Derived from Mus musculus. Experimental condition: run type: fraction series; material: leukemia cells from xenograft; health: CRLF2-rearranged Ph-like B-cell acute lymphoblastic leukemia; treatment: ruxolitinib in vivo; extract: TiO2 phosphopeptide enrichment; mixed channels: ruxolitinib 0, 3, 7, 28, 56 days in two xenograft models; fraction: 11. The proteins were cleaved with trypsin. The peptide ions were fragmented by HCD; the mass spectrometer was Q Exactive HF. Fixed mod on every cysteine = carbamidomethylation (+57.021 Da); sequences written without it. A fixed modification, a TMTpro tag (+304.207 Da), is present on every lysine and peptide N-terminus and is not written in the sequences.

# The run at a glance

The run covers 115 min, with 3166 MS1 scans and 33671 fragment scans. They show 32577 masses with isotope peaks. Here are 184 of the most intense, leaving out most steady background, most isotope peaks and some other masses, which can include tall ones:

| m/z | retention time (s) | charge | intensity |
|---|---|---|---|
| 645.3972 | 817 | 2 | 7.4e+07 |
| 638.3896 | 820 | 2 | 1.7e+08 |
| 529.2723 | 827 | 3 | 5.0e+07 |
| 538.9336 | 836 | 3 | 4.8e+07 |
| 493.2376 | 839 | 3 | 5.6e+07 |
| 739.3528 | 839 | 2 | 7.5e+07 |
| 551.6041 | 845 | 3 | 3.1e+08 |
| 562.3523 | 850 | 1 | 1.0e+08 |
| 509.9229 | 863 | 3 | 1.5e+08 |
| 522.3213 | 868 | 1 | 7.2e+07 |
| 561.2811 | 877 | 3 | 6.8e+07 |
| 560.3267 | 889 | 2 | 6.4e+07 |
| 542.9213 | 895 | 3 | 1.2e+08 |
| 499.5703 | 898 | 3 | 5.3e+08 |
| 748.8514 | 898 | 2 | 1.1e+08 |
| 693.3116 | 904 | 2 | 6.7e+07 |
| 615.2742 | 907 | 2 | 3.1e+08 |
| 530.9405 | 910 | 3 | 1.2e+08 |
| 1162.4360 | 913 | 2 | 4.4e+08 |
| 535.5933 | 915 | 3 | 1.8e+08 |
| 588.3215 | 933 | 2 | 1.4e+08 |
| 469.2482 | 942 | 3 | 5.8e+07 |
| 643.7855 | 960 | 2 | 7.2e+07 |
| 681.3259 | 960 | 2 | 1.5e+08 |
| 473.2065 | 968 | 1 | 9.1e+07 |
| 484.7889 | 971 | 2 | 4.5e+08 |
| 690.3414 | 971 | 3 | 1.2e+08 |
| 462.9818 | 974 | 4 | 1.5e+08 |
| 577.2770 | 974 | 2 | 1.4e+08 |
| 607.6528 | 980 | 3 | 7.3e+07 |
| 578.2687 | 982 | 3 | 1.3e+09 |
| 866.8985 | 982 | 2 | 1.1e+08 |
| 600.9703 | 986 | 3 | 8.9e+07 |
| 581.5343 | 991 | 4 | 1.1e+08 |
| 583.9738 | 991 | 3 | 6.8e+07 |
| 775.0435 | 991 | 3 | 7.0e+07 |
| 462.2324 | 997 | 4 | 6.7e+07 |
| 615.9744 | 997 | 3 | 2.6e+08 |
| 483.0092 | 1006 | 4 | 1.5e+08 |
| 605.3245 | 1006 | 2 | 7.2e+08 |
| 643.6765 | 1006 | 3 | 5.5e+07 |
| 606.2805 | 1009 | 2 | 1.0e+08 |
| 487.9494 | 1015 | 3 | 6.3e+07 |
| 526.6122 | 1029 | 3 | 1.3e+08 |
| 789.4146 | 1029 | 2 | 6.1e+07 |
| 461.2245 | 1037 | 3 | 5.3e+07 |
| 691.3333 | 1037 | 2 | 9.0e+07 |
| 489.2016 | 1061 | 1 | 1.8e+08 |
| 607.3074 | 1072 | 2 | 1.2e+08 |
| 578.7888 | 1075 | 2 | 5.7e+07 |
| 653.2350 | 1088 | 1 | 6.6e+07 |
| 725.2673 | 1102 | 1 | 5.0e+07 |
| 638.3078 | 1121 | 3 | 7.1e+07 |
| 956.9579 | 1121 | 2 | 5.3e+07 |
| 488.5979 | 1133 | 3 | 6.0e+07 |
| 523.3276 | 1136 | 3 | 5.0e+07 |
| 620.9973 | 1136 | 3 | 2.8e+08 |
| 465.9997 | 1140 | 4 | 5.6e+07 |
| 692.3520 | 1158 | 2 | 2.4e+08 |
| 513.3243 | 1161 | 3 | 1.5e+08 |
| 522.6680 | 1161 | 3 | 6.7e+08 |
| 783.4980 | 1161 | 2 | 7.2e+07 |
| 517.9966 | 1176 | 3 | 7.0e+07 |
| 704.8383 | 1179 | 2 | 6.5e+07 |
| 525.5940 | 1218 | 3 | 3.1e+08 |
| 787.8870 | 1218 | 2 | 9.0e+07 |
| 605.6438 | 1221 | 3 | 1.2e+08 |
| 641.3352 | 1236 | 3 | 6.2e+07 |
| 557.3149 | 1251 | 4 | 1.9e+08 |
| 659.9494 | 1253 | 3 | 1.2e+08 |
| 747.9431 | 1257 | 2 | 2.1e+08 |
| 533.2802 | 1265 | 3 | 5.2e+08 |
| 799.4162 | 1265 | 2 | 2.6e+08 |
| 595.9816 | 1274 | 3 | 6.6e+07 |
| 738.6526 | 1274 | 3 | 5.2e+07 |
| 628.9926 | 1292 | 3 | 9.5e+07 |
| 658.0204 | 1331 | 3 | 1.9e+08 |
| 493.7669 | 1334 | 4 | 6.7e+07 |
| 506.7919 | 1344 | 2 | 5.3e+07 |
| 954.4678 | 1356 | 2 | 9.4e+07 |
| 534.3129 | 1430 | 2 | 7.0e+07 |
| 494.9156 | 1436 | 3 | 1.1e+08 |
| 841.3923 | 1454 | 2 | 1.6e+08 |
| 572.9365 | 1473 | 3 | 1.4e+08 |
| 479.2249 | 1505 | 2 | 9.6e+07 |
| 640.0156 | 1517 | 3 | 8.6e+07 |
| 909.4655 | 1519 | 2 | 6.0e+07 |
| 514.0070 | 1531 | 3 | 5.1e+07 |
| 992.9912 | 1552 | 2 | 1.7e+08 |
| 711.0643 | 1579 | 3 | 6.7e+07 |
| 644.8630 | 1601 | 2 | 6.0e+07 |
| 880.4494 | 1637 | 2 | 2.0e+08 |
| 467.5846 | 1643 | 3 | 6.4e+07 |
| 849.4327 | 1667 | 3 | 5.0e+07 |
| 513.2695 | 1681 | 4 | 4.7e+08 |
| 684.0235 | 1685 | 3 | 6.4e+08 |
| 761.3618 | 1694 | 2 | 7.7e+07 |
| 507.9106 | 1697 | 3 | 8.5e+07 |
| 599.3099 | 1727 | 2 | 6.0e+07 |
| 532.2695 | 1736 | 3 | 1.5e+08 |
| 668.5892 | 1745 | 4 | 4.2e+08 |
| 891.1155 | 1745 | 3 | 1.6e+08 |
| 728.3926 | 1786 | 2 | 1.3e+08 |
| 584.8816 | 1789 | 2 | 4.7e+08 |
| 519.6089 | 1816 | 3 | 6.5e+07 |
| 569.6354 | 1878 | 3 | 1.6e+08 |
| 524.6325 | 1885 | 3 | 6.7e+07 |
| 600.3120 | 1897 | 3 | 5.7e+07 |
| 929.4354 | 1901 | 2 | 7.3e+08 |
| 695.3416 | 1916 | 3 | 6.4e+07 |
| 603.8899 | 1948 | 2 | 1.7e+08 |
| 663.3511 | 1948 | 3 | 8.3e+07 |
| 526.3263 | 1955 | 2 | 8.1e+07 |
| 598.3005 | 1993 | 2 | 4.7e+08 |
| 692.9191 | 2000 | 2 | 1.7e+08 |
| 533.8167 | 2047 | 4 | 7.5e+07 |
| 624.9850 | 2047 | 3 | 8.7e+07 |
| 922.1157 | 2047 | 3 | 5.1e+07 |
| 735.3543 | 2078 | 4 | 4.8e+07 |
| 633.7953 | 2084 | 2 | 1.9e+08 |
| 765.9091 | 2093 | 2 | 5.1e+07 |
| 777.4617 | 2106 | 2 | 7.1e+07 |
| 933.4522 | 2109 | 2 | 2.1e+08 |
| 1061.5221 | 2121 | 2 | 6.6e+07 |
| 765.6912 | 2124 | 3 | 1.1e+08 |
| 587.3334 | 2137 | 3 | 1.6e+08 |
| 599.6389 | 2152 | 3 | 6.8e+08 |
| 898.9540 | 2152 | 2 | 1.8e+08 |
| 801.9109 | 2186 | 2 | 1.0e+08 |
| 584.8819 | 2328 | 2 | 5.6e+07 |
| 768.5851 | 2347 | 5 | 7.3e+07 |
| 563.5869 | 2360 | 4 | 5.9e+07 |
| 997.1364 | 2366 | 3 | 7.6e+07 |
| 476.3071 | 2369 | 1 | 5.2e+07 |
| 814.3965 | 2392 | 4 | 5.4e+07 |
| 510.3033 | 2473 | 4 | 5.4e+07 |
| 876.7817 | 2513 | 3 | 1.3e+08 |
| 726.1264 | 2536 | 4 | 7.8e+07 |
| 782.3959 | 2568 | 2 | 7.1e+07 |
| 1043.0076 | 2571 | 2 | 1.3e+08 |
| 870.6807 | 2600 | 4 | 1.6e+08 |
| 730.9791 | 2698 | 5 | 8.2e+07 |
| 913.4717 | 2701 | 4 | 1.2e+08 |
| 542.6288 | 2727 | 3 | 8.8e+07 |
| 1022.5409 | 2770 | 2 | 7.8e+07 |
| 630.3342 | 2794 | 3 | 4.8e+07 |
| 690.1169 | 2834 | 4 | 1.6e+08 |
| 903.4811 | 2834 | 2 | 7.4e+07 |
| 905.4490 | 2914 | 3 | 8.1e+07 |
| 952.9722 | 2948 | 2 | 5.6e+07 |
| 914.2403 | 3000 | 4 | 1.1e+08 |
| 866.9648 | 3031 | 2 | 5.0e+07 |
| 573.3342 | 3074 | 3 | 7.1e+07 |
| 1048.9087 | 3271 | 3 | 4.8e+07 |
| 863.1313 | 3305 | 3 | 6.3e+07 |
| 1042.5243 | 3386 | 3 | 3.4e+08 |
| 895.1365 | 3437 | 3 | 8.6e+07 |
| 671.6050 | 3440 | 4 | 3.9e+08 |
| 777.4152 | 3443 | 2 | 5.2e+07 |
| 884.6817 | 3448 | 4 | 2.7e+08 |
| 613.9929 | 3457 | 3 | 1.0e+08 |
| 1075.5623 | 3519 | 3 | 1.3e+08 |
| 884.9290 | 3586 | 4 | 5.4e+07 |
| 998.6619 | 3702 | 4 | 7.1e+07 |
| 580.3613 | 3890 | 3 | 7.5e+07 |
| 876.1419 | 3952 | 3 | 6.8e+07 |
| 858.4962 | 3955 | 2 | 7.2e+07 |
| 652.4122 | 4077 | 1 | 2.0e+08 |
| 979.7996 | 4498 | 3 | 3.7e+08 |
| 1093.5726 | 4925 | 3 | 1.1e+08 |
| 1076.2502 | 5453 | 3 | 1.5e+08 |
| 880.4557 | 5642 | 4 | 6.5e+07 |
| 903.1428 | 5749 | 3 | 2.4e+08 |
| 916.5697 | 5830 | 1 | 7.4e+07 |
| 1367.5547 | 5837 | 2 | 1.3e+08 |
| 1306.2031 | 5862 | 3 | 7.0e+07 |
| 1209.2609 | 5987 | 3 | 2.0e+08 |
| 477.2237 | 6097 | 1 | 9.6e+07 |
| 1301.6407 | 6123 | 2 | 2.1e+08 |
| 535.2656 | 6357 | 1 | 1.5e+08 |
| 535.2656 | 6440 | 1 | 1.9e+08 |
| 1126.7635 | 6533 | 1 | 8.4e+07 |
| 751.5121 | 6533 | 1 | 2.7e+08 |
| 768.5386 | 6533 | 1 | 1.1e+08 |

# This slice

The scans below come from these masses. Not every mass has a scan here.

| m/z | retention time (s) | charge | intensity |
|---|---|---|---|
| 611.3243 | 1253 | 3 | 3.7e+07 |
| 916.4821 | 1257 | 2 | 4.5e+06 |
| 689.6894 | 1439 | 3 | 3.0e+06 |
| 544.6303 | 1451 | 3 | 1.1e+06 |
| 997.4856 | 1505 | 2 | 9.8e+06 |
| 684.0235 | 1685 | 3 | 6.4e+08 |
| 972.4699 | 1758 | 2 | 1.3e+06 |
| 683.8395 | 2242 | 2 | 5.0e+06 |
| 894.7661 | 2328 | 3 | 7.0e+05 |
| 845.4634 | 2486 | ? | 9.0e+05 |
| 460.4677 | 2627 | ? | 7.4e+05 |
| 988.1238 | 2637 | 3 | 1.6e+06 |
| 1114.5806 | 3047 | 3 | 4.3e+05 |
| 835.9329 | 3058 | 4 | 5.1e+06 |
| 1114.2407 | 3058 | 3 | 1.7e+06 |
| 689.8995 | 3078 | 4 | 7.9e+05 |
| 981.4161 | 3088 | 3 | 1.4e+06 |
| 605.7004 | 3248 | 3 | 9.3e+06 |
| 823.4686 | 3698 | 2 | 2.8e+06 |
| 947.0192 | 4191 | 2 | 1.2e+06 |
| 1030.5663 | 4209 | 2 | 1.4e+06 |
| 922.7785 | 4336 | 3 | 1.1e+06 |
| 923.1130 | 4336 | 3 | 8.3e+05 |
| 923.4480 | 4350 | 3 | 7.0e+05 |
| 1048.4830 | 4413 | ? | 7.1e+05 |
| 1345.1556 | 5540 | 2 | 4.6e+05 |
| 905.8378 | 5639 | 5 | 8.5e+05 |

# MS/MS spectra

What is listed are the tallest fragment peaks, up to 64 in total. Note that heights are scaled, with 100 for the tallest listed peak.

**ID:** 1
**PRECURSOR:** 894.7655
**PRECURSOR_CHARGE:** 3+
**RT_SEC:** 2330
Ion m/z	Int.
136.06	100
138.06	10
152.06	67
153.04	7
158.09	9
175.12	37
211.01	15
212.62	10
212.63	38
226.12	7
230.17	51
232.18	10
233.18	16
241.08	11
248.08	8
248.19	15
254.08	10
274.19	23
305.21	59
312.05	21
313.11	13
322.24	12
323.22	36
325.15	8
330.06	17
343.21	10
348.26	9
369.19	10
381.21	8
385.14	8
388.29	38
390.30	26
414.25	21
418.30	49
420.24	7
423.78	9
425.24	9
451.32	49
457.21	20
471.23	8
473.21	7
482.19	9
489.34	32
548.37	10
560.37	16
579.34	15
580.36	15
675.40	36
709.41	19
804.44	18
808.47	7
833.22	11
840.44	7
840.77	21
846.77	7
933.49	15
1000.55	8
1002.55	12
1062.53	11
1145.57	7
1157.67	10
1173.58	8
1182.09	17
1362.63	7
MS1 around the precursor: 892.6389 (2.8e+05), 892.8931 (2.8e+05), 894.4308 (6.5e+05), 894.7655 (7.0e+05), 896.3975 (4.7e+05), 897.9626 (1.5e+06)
Peak identities:
175.12,y1
274.19,y2
418.30,b1
489.34,b2
560.37,b3
675.40,b4
804.44,b5
933.49,b6
1062.53,b7
1362.63,b10
158.09,y1-NH3
343.21,y3-H3PO4
414.25,y4-H3PO4
423.78,y5-H3PO4²⁺
390.30,a1
305.21,whole tag
ID: LAADEEENADNNM(ox)KAS(ph)VR at M+1 [high, 98%]

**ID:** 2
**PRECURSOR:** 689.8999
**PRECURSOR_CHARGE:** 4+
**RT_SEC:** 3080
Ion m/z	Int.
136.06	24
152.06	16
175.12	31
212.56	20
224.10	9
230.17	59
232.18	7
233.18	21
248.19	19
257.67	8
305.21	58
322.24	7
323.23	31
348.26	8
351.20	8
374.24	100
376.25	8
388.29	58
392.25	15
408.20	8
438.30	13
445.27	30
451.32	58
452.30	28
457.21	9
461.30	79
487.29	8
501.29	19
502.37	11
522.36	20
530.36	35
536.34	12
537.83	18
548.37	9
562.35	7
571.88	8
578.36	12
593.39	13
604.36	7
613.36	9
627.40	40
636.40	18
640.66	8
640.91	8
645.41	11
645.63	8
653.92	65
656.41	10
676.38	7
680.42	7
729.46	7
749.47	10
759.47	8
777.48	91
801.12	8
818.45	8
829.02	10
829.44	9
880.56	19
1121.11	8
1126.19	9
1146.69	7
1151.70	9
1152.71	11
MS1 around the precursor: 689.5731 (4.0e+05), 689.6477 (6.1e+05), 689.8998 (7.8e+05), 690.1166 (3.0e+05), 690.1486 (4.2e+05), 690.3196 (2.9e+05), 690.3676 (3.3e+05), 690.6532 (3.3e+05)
Peak identities:
451.32,y1
522.36,y2
593.39,y3
680.42,y4
777.48,y5
653.92,y7²⁺
501.29,b3²⁺
759.47,y5-H2O
645.41,y7-NH3²⁺
829.02,y11-H3PO4²⁺
452.30,b3-H3PO4²⁺
536.34,b5-H3PO4²⁺
676.38,b7-H3PO4²⁺
305.21,whole tag
ID: S(ph)PKPAVT(ph)PKPSAAK at M+1 [high, 99%]

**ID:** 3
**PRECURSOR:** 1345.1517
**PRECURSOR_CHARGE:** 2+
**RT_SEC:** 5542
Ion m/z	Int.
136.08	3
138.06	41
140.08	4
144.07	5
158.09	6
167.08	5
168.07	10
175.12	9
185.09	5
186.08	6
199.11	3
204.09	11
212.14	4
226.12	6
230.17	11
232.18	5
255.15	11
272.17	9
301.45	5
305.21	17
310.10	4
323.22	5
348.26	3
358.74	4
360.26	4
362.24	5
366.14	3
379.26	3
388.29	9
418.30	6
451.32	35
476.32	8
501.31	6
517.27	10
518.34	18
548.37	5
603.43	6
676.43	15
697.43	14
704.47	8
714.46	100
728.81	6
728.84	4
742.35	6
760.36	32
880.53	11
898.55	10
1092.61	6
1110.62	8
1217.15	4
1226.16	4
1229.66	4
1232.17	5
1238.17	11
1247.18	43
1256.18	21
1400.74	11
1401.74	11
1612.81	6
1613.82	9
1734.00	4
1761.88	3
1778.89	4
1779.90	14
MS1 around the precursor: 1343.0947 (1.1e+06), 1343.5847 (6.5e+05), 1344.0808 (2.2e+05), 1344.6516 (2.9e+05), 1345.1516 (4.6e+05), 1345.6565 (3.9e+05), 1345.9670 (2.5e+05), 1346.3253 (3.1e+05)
Peak identities:
175.12,y1
272.17,y2
517.27,y5
760.36,y7
1400.74,y13
1612.81,y15
362.24,b1
518.34,b2
1613.82,b11
158.09,y1-NH3
255.15,y2-NH3
742.35,y7-H2O
1778.89,y17-H3PO4
501.31,b2-NH3
714.46,b4-H3PO4
603.43,a3
305.21,whole tag
1401.74,y13+i
1779.90,y17-H3PO4+i
ID: GRLT(ph)PS(ph)PDIIVLSDNEASSPR at M+1 [medium, 65%]; GRLT(ph)PSPDIIVLS(ph)DNEASSPR at M+1 [very low, 30%]
Positional isomers that this scan does not fully resolve.

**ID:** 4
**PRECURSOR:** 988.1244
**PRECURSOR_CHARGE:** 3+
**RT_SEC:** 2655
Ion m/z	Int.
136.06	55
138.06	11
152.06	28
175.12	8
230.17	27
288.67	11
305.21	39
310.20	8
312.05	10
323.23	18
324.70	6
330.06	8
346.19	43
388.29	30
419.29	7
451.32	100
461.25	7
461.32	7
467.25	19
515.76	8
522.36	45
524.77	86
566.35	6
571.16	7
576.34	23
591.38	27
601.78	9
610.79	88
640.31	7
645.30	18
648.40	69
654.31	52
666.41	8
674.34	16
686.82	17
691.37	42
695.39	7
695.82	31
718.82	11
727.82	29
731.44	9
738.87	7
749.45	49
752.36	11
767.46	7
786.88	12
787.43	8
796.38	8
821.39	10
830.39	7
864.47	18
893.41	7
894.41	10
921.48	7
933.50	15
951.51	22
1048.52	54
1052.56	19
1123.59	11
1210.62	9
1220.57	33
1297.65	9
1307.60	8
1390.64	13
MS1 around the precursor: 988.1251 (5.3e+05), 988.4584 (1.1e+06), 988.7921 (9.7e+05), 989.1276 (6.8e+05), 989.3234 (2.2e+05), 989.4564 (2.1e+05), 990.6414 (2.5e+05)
Peak identities:
451.32,y1
522.36,y2
461.32,b1
576.34,b2
288.67,b2²⁺
691.37,b3
346.19,b3²⁺
933.50,b5
467.25,b5²⁺
1048.52,b6
524.77,b6²⁺
1220.57,b8
610.79,b8²⁺
1307.60,b9
654.31,b9²⁺
727.82,b10²⁺
591.38,y3-H3PO4
648.40,y4-H3PO4
324.70,y4-H3PO4²⁺
749.45,y5-H3PO4
830.39,y5-NH3
864.47,y6-H3PO4
951.51,y7-H3PO4
1052.56,y8-H3PO4
1123.59,y9-H3PO4
1210.62,y10-H3PO4
1297.65,y11-H3PO4
674.34,b3-NH3
787.43,b4-NH3
515.76,b6-H2O²⁺
601.78,b8-H2O²⁺
645.30,b9-H2O²⁺
1390.64,b10-CH4SO
718.82,b10-H2O²⁺
305.21,whole tag
ID: RDDIEDGDSM(ox)ISSATSDTGS(ph)AK [fairly high, 95%]

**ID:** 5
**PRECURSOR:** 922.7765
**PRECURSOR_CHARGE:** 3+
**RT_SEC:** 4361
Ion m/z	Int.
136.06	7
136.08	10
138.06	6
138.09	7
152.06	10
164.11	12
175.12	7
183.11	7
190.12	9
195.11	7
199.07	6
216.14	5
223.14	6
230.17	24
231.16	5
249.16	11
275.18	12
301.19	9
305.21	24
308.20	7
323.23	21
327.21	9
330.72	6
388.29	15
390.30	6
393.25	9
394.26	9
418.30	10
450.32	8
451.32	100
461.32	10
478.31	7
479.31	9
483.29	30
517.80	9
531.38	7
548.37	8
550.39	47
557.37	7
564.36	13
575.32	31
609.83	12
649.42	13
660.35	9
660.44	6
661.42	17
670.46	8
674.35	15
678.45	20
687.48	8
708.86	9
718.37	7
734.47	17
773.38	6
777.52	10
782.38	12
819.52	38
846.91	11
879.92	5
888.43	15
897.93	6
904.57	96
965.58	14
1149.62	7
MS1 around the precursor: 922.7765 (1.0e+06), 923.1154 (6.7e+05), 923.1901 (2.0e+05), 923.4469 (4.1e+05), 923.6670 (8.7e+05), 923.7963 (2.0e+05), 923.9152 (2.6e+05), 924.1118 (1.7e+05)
Peak identities:
451.32,y1
550.39,y2
678.45,y3
777.52,y4
461.32,b1
231.16,b1²⁺
687.48,b3
965.58,b5
483.29,b5²⁺
660.44,y3-H2O
661.42,y3-NH3
557.37,b2-NH3
670.46,b3-NH3
517.80,b6-H3PO4²⁺
1149.62,b7-H3PO4
575.32,b7-H3PO4²⁺
136.08,imm. Y
305.21,whole tag
ID: RIIYDS(ph)DS(ph)ESEETVQVK [very low, 35%]; RIIYDS(ph)DSES(ph)EETVQVK [very low, 35%]; RIIYDS(ph)DSESEET(ph)VQVK [very low, 25%]
Positional isomers that this scan does not fully resolve.

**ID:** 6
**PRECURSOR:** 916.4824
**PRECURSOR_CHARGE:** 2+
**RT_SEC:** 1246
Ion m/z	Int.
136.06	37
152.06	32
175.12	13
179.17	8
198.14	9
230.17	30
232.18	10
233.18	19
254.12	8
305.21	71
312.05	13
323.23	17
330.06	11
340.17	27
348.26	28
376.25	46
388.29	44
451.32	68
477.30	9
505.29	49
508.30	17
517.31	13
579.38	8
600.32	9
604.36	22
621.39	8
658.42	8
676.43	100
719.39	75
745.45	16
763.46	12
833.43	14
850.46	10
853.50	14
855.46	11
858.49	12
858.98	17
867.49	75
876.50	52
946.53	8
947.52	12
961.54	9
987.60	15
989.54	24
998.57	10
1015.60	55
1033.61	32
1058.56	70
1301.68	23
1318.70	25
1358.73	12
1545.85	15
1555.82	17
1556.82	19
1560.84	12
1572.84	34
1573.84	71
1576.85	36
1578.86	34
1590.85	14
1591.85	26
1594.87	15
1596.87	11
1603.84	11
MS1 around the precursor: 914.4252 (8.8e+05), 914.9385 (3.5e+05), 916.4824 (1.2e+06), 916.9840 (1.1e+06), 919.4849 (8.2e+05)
Peak identities:
451.32,y1
579.38,y2
676.43,y3
376.25,b1
505.29,b2
604.36,b3
719.39,b4
833.43,b5
989.54,b6
658.42,y3-H2O
745.45,y4-H3PO4
1015.60,y6-H3PO4
508.30,y6-H3PO4²⁺
1358.73,y9-H3PO4
1058.56,b7-H3PO4
348.26,a1
477.30,a2
961.54,a6
867.49,precursor-H3PO4²⁺
305.21,whole tag
ID: AEVDNRS(ph)PQK [high, 99%]

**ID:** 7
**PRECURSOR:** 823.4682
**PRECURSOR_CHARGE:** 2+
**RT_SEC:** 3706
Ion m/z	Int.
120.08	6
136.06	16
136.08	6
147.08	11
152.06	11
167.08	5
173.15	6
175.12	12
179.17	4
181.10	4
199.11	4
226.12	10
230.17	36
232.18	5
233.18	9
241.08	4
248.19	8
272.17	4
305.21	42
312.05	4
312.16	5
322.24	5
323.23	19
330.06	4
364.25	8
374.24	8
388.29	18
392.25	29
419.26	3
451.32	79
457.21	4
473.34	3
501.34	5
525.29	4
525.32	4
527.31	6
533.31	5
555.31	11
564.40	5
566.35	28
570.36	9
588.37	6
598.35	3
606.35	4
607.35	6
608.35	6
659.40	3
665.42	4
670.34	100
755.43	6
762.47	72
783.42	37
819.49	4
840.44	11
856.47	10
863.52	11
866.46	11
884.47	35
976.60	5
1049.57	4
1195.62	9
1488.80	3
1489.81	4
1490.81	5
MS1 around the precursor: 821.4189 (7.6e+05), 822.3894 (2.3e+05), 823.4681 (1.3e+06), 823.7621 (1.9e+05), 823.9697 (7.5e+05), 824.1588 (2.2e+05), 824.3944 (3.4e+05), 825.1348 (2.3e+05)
Peak identities:
451.32,y1
566.35,y2
665.42,y3
762.47,y4
863.52,y5
976.60,y6
392.25,b1
555.31,b2
670.34,b3
783.42,b4
884.47,b5
1195.62,b8
866.46,b5-H2O
364.25,a1
527.31,a2
755.43,a4
856.47,a5
181.10,TP-H2O internal
199.11,TP internal
312.16,PVD internal
136.08,imm. Y
305.21,whole tag
ID: SYDLTPVDK [high, 99%]

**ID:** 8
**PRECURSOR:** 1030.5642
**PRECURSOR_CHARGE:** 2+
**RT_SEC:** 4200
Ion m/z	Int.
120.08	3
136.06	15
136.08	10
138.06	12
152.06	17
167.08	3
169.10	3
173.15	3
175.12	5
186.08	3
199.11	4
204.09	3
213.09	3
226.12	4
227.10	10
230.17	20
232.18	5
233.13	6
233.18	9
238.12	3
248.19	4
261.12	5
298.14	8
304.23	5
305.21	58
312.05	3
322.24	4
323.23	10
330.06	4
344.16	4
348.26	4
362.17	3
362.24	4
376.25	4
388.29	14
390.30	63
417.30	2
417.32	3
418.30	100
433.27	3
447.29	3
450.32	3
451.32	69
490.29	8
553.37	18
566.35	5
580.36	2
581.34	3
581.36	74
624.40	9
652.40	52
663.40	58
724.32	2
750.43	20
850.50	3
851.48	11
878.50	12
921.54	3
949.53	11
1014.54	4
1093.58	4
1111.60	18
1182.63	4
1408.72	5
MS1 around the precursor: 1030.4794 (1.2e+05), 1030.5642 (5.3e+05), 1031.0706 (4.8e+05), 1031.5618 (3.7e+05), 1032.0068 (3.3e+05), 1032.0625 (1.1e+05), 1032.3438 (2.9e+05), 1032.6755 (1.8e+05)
Peak identities:
451.32,y1
566.35,y2
663.40,y3
750.43,y4
851.48,y5
1014.54,y6
1111.60,y7
1182.63,y8
1408.72,y10
418.30,b1
581.36,b2
652.40,b3
878.50,b5
949.53,b6
1093.58,y7-H2O
390.30,a1
553.37,a2
624.40,a3
850.50,a5
921.54,a6
169.10,AP internal
199.11,PE-CO internal
213.09,PD internal
227.10,PE internal
233.13,PY-CO internal
261.12,PY internal
298.14,APE internal
344.16,PYT-H2O internal
362.17,PYT internal
136.08,imm. Y
305.21,whole tag
ID: IYAPEAPYTSPDK [high, 99%]

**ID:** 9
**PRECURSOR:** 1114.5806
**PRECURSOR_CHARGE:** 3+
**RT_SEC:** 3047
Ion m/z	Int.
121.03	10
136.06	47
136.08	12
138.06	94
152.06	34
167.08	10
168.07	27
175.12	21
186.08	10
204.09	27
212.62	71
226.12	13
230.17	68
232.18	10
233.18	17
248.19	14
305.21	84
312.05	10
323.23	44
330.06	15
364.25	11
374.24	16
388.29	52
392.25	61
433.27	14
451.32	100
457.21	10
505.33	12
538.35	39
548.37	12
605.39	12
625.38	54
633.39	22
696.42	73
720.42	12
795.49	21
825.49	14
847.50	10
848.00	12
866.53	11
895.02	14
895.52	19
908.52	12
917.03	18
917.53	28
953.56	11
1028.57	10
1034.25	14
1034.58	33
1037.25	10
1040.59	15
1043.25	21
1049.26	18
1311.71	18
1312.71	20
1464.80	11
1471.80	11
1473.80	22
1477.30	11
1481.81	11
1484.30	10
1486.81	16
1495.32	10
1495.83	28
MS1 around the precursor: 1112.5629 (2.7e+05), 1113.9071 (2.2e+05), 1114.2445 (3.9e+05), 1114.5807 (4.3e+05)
Peak identities:
451.32,y1
538.35,y2
625.38,y3
696.42,y4
795.49,y5
866.53,y6
953.56,y7
1040.59,y8
1311.71,y11
392.25,b1
505.33,b2
633.39,b3
720.42,b4
364.25,a1
605.39,a3
305.21,whole tag
1312.71,y11+i
ID: SIQSVKTS(ph)RDAS(ph)PSSSSAVASSK at M+2 [low, 45%]; SIQSVKT(ph)SRDAS(ph)PSSSSAVASSK at M+2 [very low, 35%]; SIQSVKT(ph)S(ph)RDASPSSSSAVASSK at M+2 [very low, 5%]; SIQS(ph)VKTSRDAS(ph)PSSSSAVASSK at M+2 [very low, 5%]
Positional isomers that this scan does not fully resolve.

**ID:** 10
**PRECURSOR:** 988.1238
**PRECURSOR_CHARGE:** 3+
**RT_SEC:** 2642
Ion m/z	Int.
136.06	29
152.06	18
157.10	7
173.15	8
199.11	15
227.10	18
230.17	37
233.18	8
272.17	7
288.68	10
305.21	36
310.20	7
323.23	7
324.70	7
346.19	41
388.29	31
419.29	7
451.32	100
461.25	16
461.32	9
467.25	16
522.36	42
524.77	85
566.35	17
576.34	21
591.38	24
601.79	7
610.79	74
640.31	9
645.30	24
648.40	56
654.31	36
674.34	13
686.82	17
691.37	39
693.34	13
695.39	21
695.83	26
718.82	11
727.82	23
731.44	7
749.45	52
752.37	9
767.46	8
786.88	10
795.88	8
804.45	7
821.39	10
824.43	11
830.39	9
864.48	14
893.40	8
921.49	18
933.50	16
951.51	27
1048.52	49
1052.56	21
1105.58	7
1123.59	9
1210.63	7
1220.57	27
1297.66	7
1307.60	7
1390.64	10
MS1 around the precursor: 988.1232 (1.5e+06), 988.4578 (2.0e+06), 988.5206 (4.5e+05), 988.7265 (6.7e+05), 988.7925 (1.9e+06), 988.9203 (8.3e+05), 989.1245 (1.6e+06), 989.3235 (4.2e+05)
Same precursor as scan 4 and at about the same time. Recurring here: scan 4's b6²⁺, b8, b8²⁺, b9, b9²⁺, b10²⁺, y1 and y2.
Peak identities:
451.32,y1
522.36,y2
461.32,b1
576.34,b2
288.68,b2²⁺
691.37,b3
346.19,b3²⁺
804.45,b4
933.50,b5
467.25,b5²⁺
1048.52,b6
524.77,b6²⁺
1220.57,b8
610.79,b8²⁺
1307.60,b9
654.31,b9²⁺
727.82,b10²⁺
591.38,y3-H3PO4
648.40,y4-H3PO4
324.70,y4-H3PO4²⁺
749.45,y5-H3PO4
830.39,y5-NH3
864.48,y6-H3PO4
951.51,y7-H3PO4
1052.56,y8-H3PO4
1123.59,y9-H3PO4
1210.63,y10-H3PO4
1297.66,y11-H3PO4
674.34,b3-NH3
601.79,b8-H2O²⁺
645.30,b9-H2O²⁺
1390.64,b10-CH4SO
718.82,b10-H2O²⁺
305.21,whole tag
ID: RDDIEDGDSM(ox)ISSATSDTGS(ph)AK [high, 99%]

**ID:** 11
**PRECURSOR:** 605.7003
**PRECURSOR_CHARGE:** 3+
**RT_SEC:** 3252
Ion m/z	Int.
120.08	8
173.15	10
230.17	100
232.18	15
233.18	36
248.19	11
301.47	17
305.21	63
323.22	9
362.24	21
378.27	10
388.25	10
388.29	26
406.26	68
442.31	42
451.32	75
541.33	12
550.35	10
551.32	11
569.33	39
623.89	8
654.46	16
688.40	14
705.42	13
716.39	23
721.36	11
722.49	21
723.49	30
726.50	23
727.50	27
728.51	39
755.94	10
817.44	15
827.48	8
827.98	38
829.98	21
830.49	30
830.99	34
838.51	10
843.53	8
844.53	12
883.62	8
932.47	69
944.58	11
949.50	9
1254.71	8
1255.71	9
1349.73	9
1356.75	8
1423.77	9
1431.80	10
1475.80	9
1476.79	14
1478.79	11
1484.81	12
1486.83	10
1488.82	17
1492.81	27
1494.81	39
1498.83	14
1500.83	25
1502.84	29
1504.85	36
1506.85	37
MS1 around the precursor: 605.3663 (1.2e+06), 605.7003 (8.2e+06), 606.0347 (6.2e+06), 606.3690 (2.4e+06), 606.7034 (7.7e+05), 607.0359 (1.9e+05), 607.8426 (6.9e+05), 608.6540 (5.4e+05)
Peak identities:
451.32,y1
883.62,y2
442.31,y2²⁺
550.35,y4²⁺
623.89,y5²⁺
705.42,y6²⁺
406.26,b1
569.33,b2
716.39,b3
817.44,b4
932.47,b5
551.32,b2-H2O
378.27,a1
541.33,a2
688.40,a3
120.08,imm. F
305.21,whole tag
ID: TYFTDKK [high, 99%]

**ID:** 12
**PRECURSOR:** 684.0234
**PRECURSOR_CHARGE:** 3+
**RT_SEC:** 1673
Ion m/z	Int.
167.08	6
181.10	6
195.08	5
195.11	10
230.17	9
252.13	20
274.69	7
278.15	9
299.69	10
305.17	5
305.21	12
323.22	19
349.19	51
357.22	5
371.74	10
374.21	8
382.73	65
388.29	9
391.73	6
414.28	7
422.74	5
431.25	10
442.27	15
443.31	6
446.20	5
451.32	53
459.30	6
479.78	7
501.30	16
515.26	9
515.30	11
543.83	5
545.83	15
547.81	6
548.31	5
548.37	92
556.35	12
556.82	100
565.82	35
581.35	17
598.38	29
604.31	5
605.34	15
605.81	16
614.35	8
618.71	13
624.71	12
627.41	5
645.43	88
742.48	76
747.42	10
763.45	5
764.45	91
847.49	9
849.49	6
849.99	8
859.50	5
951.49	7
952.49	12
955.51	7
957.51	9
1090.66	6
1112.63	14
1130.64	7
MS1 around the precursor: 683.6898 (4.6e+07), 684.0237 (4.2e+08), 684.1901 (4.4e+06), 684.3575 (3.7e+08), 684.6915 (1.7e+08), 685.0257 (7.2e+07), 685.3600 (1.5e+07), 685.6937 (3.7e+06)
Peak identities: -
ID: no confident match

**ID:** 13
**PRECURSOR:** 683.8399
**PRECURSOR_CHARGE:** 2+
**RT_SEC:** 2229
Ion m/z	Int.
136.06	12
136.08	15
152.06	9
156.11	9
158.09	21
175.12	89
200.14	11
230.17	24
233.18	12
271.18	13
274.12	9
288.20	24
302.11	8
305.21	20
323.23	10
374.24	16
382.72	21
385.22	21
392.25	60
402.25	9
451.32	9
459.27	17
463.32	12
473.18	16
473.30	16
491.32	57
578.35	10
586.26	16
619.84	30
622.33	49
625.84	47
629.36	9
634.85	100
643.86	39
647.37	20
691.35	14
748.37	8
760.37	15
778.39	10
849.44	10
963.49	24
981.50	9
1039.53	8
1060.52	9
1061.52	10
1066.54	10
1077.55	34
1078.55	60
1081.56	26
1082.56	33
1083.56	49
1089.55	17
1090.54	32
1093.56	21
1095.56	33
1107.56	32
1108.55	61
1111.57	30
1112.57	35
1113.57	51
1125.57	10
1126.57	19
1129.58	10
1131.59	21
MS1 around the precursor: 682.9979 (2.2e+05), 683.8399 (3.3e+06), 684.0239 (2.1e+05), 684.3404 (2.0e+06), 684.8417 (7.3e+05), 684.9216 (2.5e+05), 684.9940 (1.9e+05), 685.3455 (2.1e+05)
Peak identities:
175.12,y1
288.20,y2
402.25,y3
459.27,y4
622.33,y5
392.25,b1
491.32,b2
578.35,b3
158.09,y1-NH3
271.18,y2-NH3
385.22,y3-NH3
691.35,y6-H3PO4
778.39,y7-H3PO4
473.30,b2-H2O
647.37,b4-H3PO4
981.50,b7-H3PO4
463.32,a2
634.85,precursor-H3PO4²⁺
136.08,imm. Y
305.21,whole tag
ID: SVSS(ph)YGNIR [high, 99%]

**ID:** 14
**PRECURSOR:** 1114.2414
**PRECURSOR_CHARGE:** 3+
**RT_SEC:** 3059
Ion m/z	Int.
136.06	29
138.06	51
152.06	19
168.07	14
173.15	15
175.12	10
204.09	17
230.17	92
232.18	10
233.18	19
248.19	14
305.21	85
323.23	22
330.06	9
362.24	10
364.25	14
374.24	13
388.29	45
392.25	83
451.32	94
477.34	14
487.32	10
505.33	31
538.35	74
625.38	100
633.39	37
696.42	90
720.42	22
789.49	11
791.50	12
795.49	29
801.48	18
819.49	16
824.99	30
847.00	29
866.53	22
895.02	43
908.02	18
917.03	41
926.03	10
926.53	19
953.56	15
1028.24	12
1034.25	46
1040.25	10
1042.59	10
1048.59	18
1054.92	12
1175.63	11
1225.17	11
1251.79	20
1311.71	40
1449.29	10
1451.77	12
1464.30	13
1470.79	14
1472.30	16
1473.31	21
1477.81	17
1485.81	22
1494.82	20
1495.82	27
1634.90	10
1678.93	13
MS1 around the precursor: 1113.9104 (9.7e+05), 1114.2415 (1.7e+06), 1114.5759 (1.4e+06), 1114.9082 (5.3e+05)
Peak identities:
451.32,y1
538.35,y2
625.38,y3
696.42,y4
795.49,y5
866.53,y6
953.56,y7
1311.71,y11
392.25,b1
505.33,b2
633.39,b3
720.42,b4
819.49,b5
1251.79,b6
1451.77,y13-H3PO4
487.32,b2-H2O
801.48,b5-H2O
789.49,b9-H3PO4²⁺
847.00,b10-H3PO4²⁺
364.25,a1
477.34,a2
791.50,a5
305.21,whole tag
ID: SIQSVKTS(ph)RDAS(ph)PSSSSAVASSK at M+1 [low, 40%]; SIQSVKT(ph)SRDAS(ph)PSSSSAVASSK at M+1 [very low, 20%]; SIQSVKTS(ph)RDASPSSS(ph)SAVASSK at M+1 [very low, 10%]; SIQSVKTS(ph)RDASPS(ph)SSSAVASSK at M+1 [very low, 5%]
Positional isomers that this scan does not fully resolve.

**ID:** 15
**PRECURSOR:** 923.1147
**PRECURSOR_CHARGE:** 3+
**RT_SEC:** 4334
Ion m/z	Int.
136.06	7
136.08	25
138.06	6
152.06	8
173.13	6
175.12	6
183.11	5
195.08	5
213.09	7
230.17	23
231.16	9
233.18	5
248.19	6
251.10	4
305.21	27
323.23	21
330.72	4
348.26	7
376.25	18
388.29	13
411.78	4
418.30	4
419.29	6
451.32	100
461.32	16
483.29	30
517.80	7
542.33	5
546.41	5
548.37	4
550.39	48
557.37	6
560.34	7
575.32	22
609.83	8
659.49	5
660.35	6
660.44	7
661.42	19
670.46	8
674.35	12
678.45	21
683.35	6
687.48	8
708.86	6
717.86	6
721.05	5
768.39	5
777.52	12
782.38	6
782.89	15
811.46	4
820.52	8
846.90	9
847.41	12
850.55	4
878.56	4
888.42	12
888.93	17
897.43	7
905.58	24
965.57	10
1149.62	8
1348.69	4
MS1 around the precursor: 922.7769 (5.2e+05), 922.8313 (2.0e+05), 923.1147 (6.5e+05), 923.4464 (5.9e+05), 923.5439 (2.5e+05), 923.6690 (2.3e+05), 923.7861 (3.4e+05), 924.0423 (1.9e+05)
Peak identities:
451.32,y1
550.39,y2
678.45,y3
777.52,y4
878.56,y5
461.32,b1
231.16,b1²⁺
687.48,b3
850.55,b4
965.57,b5
483.29,b5²⁺
660.44,y3-H2O
661.42,y3-NH3
557.37,b2-NH3
670.46,b3-NH3
517.80,b6-H3PO4²⁺
1149.62,b7-H3PO4
575.32,b7-H3PO4²⁺
683.35,b9-H3PO4²⁺
546.41,a2
659.49,a3
136.08,imm. Y
305.21,whole tag
ID: RIIYDS(ph)DSES(ph)EETVQVK at M+1 [fairly high, 85%]; RIIYDS(ph)DS(ph)ESEETVQVK at M+1 [very low, 10%]
Positional isomers that this scan does not fully resolve.

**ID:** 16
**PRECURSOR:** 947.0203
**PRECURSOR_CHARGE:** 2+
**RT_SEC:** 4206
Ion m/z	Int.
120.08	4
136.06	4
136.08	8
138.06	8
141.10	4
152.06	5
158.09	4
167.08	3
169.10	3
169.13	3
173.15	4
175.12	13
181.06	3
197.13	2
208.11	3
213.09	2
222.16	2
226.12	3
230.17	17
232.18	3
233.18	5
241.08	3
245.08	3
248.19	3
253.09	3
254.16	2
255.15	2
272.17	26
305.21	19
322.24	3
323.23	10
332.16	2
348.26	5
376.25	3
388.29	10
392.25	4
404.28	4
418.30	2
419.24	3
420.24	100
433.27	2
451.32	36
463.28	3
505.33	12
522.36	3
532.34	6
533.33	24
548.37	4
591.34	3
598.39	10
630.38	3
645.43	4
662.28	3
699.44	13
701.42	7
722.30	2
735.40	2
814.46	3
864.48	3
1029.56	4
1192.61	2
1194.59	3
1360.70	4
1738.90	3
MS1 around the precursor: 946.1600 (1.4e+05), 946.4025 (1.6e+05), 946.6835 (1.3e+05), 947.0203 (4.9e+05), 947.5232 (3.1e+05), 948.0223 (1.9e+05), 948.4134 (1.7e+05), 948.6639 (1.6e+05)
Peak identities:
451.32,y1
598.39,y2
699.44,y3
814.46,y4
1029.56,y6
1192.61,y7
1360.70,y9
420.24,b1
533.33,b2
630.38,b3
701.42,b4
864.48,b5
1194.59,b8
392.25,a1
505.33,a2
141.10,PA-CO internal
169.10,PA internal
332.16,PAY internal
662.28,PAYSQD internal
120.08,imm. F
136.08,imm. Y
305.21,whole tag
ID: DIPAYSQDTFK [high, 99%]

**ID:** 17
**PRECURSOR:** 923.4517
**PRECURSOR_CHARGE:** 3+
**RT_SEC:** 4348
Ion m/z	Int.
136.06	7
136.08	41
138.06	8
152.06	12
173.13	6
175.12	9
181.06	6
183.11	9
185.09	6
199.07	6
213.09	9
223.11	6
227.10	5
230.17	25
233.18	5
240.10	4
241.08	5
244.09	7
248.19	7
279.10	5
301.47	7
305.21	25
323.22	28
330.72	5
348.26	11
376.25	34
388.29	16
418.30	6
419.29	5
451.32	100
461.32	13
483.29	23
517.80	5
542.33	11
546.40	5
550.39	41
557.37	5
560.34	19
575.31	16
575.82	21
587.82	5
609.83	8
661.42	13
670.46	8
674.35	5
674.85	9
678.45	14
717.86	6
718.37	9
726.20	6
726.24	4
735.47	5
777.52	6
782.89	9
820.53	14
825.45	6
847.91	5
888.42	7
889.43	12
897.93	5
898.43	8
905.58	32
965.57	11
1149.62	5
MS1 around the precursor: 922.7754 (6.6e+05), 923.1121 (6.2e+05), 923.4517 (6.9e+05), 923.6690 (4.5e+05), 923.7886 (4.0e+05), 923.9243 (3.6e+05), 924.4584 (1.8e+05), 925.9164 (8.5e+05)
Peak identities:
451.32,y1
550.39,y2
678.45,y3
777.52,y4
461.32,b1
965.57,b5
483.29,b5²⁺
661.42,y3-NH3
557.37,b2-NH3
670.46,b3-NH3
517.80,b6-H3PO4²⁺
1149.62,b7-H3PO4
575.31,b7-H3PO4²⁺
546.40,a2
136.08,imm. Y
305.21,whole tag
575.82,b7-H3PO4²⁺+i
ID: RIIYDS(ph)DS(ph)ESEETVQVK at M+2 [very low, 30%]; RIIYDS(ph)DSES(ph)EETVQVK at M+2 [very low, 30%]; RIIYDS(ph)DSESEET(ph)VQVK at M+2 [very low, 30%]
Positional isomers that this scan does not fully resolve.

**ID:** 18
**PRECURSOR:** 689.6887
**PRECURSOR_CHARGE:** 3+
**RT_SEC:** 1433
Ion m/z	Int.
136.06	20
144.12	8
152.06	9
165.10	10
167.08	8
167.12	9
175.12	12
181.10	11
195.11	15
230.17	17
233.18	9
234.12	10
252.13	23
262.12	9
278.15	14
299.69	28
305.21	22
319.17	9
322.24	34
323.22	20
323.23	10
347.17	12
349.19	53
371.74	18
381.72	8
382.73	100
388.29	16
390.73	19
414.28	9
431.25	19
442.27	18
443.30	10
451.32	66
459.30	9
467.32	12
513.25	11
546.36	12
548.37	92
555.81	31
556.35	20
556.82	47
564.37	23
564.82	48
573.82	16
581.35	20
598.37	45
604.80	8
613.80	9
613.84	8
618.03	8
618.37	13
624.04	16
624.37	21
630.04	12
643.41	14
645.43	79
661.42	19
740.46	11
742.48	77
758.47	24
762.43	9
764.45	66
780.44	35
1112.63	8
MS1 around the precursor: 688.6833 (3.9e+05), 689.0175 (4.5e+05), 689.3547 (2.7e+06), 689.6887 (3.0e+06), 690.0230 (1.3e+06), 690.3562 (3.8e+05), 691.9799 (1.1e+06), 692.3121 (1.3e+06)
Peak identities: -
ID: no reliable match

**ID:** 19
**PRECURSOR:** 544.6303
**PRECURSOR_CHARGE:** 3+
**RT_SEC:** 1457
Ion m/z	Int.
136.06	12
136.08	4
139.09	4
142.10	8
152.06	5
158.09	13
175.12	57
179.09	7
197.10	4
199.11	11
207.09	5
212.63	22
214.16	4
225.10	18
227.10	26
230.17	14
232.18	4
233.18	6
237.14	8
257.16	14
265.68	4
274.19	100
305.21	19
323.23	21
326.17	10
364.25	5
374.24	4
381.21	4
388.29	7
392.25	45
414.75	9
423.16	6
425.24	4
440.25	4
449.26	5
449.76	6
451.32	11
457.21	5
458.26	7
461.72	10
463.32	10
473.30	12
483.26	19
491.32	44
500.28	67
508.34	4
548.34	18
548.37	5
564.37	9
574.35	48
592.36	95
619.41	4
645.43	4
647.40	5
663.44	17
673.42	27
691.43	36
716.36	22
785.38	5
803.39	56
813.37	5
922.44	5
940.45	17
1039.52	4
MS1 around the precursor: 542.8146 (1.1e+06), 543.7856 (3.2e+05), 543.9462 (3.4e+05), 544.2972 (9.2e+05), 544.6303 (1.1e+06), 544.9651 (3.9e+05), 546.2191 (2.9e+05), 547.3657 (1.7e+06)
Peak identities: -
ID: none found

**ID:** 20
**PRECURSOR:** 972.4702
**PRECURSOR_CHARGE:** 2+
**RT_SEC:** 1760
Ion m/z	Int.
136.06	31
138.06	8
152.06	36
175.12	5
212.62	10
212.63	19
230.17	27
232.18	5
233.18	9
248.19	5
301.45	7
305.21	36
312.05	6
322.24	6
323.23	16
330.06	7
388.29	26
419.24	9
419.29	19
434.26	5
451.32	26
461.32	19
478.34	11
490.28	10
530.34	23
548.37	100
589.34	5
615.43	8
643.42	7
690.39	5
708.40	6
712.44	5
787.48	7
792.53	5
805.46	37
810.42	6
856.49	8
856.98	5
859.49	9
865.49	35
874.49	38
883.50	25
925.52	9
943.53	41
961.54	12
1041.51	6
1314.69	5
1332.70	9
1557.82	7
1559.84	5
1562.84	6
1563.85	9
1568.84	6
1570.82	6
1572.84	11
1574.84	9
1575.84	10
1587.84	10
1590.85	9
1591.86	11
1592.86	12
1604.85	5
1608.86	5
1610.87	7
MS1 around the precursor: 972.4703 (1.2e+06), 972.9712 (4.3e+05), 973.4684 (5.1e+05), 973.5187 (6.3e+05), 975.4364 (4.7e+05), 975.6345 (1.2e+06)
Peak identities:
451.32,y1
548.37,y2
708.40,y3
805.46,y4
461.32,b1
690.39,y3-H2O
530.34,b2-H3PO4
643.42,b3-H3PO4
810.42,b4-H2O
787.48,b5-H3PO4
1041.51,b7-H3PO4
305.21,whole tag
ID: RS(ph)LSGSS(ph)PCPK [medium, 75%]; RS(ph)LSGS(ph)SPCPK [very low, 10%]; RSLS(ph)GSS(ph)PCPK [very low, 5%]
Positional isomers that this scan does not fully resolve.

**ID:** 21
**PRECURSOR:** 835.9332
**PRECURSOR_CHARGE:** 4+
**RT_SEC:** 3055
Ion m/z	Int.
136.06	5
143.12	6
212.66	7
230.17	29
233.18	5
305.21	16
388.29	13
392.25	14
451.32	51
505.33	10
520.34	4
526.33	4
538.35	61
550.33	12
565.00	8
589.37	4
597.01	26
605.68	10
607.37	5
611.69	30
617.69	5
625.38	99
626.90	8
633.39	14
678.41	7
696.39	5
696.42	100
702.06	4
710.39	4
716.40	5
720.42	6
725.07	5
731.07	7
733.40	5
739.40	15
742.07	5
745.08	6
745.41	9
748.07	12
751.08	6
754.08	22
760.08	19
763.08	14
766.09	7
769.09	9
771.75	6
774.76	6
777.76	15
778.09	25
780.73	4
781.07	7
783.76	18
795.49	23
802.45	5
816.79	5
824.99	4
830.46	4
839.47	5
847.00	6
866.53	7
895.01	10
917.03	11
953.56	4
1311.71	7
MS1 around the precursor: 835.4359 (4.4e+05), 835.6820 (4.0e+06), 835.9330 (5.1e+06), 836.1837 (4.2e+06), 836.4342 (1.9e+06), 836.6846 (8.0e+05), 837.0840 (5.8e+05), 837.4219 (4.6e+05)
Peak identities:
451.32,y1
538.35,y2
625.38,y3
696.42,y4
795.49,y5
866.53,y6
953.56,y7
1311.71,y11
392.25,b1
505.33,b2
633.39,b3
720.42,b4
520.34,y2-H2O
607.37,y3-H2O
678.41,y4-H2O
847.00,b10-H3PO4²⁺
305.21,whole tag
ID: SIQSVKTS(ph)RDAS(ph)PSSSSAVASSK at M+1 [low, 50%]; SIQSVKT(ph)SRDAS(ph)PSSSSAVASSK at M+1 [very low, 35%]; SIQS(ph)VKTSRDAS(ph)PSSSSAVASSK at M+1 [very low, 5%]
Positional isomers that this scan does not fully resolve.

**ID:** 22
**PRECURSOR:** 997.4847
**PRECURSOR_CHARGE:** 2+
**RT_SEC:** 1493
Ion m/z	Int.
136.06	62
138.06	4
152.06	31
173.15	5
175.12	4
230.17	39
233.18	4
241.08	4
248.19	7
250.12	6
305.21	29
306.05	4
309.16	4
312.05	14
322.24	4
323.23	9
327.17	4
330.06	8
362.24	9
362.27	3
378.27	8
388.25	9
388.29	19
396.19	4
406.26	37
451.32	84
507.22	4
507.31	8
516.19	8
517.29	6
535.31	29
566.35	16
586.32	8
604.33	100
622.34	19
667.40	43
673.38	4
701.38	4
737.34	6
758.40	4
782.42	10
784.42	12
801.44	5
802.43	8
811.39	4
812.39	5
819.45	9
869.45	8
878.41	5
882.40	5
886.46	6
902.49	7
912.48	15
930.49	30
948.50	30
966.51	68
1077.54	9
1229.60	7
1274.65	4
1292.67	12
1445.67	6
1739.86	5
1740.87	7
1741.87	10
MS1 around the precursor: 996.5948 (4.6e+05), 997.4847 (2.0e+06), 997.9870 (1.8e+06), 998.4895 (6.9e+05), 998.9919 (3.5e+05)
Peak identities:
451.32,y1
566.35,y2
667.40,y3
782.42,y4
869.45,y5
966.51,y6
1292.67,y9
406.26,b1
535.31,b2
1077.54,y7-NH3
1274.65,y9-H2O
517.29,b2-H2O
604.33,b3-H3PO4
701.38,b4-H3PO4
802.43,b5-H3PO4
882.40,b5-H2O
930.49,b6-H3PO4
1229.60,b9-H3PO4
1445.67,b11-H3PO4
378.27,a1
507.31,a2
948.50,precursor-H3PO4²⁺
309.16,PTQ-H2O internal
327.17,PTQ internal
516.19,PSDTD internal
305.21,whole tag
ID: TES(ph)PTQPSDTDK [fairly high, 95%]

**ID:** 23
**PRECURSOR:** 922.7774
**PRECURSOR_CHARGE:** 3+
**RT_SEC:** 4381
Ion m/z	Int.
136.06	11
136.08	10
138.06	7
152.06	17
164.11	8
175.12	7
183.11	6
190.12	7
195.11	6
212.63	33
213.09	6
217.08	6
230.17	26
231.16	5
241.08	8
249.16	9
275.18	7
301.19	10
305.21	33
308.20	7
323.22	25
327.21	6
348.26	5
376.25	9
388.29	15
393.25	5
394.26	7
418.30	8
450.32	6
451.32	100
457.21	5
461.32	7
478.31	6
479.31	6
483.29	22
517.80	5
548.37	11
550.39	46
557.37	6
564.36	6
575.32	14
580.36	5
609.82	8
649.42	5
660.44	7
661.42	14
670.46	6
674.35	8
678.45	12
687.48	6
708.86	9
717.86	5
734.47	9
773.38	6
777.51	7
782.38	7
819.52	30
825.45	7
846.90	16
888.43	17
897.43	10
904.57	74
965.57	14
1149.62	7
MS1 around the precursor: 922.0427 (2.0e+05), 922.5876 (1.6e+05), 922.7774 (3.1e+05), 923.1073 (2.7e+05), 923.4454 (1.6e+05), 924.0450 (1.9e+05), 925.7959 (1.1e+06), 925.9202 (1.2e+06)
Peak identities:
451.32,y1
550.39,y2
678.45,y3
777.51,y4
461.32,b1
231.16,b1²⁺
687.48,b3
965.57,b5
483.29,b5²⁺
660.44,y3-H2O
661.42,y3-NH3
557.37,b2-NH3
670.46,b3-NH3
517.80,b6-H3PO4²⁺
1149.62,b7-H3PO4
575.32,b7-H3PO4²⁺
136.08,imm. Y
305.21,whole tag
ID: RIIYDS(ph)DS(ph)ESEETVQVK [very low, 35%]; RIIYDS(ph)DSES(ph)EETVQVK [very low, 35%]; RIIYDS(ph)DSESEET(ph)VQVK [very low, 25%]
Positional isomers that this scan does not fully resolve.

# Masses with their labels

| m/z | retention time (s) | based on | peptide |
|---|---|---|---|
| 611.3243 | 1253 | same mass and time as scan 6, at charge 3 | AEVDNRS(ph)PQK |
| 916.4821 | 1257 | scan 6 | AEVDNRS(ph)PQK |
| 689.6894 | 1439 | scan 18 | not assigned |
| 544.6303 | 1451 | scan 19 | not assigned |
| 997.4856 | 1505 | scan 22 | TES(ph)PTQPSDTDK |
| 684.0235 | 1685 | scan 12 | not assigned |
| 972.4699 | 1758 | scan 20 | RS(ph)LSGSS(ph)PCPK (site uncertain) |
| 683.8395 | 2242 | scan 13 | SVSS(ph)YGNIR |
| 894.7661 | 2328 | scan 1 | LAADEEENADNNM(ox)KAS(ph)VR at M+1 |
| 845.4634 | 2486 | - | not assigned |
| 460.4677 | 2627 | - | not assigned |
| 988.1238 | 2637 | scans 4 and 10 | RDDIEDGDSM(ox)ISSATSDTGS(ph)AK |
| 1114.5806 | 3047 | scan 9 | SIQSVKTS(ph)RDAS(ph)PSSSSAVASSK at M+2 (site uncertain) |
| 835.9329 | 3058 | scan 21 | SIQSVKTS(ph)RDAS(ph)PSSSSAVASSK at M+1 (site uncertain) |
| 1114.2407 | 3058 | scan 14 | SIQSVKTS(ph)RDAS(ph)PSSSSAVASSK at M+1 (only a guess) |
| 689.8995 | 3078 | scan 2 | S(ph)PKPAVT(ph)PKPSAAK at M+1 |
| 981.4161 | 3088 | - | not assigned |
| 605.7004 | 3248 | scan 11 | TYFTDKK |
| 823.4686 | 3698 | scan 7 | SYDLTPVDK |
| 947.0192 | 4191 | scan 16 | DIPAYSQDTFK |
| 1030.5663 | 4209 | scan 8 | IYAPEAPYTSPDK |
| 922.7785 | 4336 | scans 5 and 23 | RIIYDS(ph)DS(ph)ESEETVQVK (site uncertain) |
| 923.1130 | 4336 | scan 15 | RIIYDS(ph)DSES(ph)EETVQVK at M+1 (site uncertain) |
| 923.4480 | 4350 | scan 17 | RIIYDS(ph)DS(ph)ESEETVQVK at M+2 (site uncertain) |
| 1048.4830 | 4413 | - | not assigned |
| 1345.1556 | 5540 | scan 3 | GRLT(ph)PS(ph)PDIIVLSDNEASSPR at M+1 (site uncertain) |
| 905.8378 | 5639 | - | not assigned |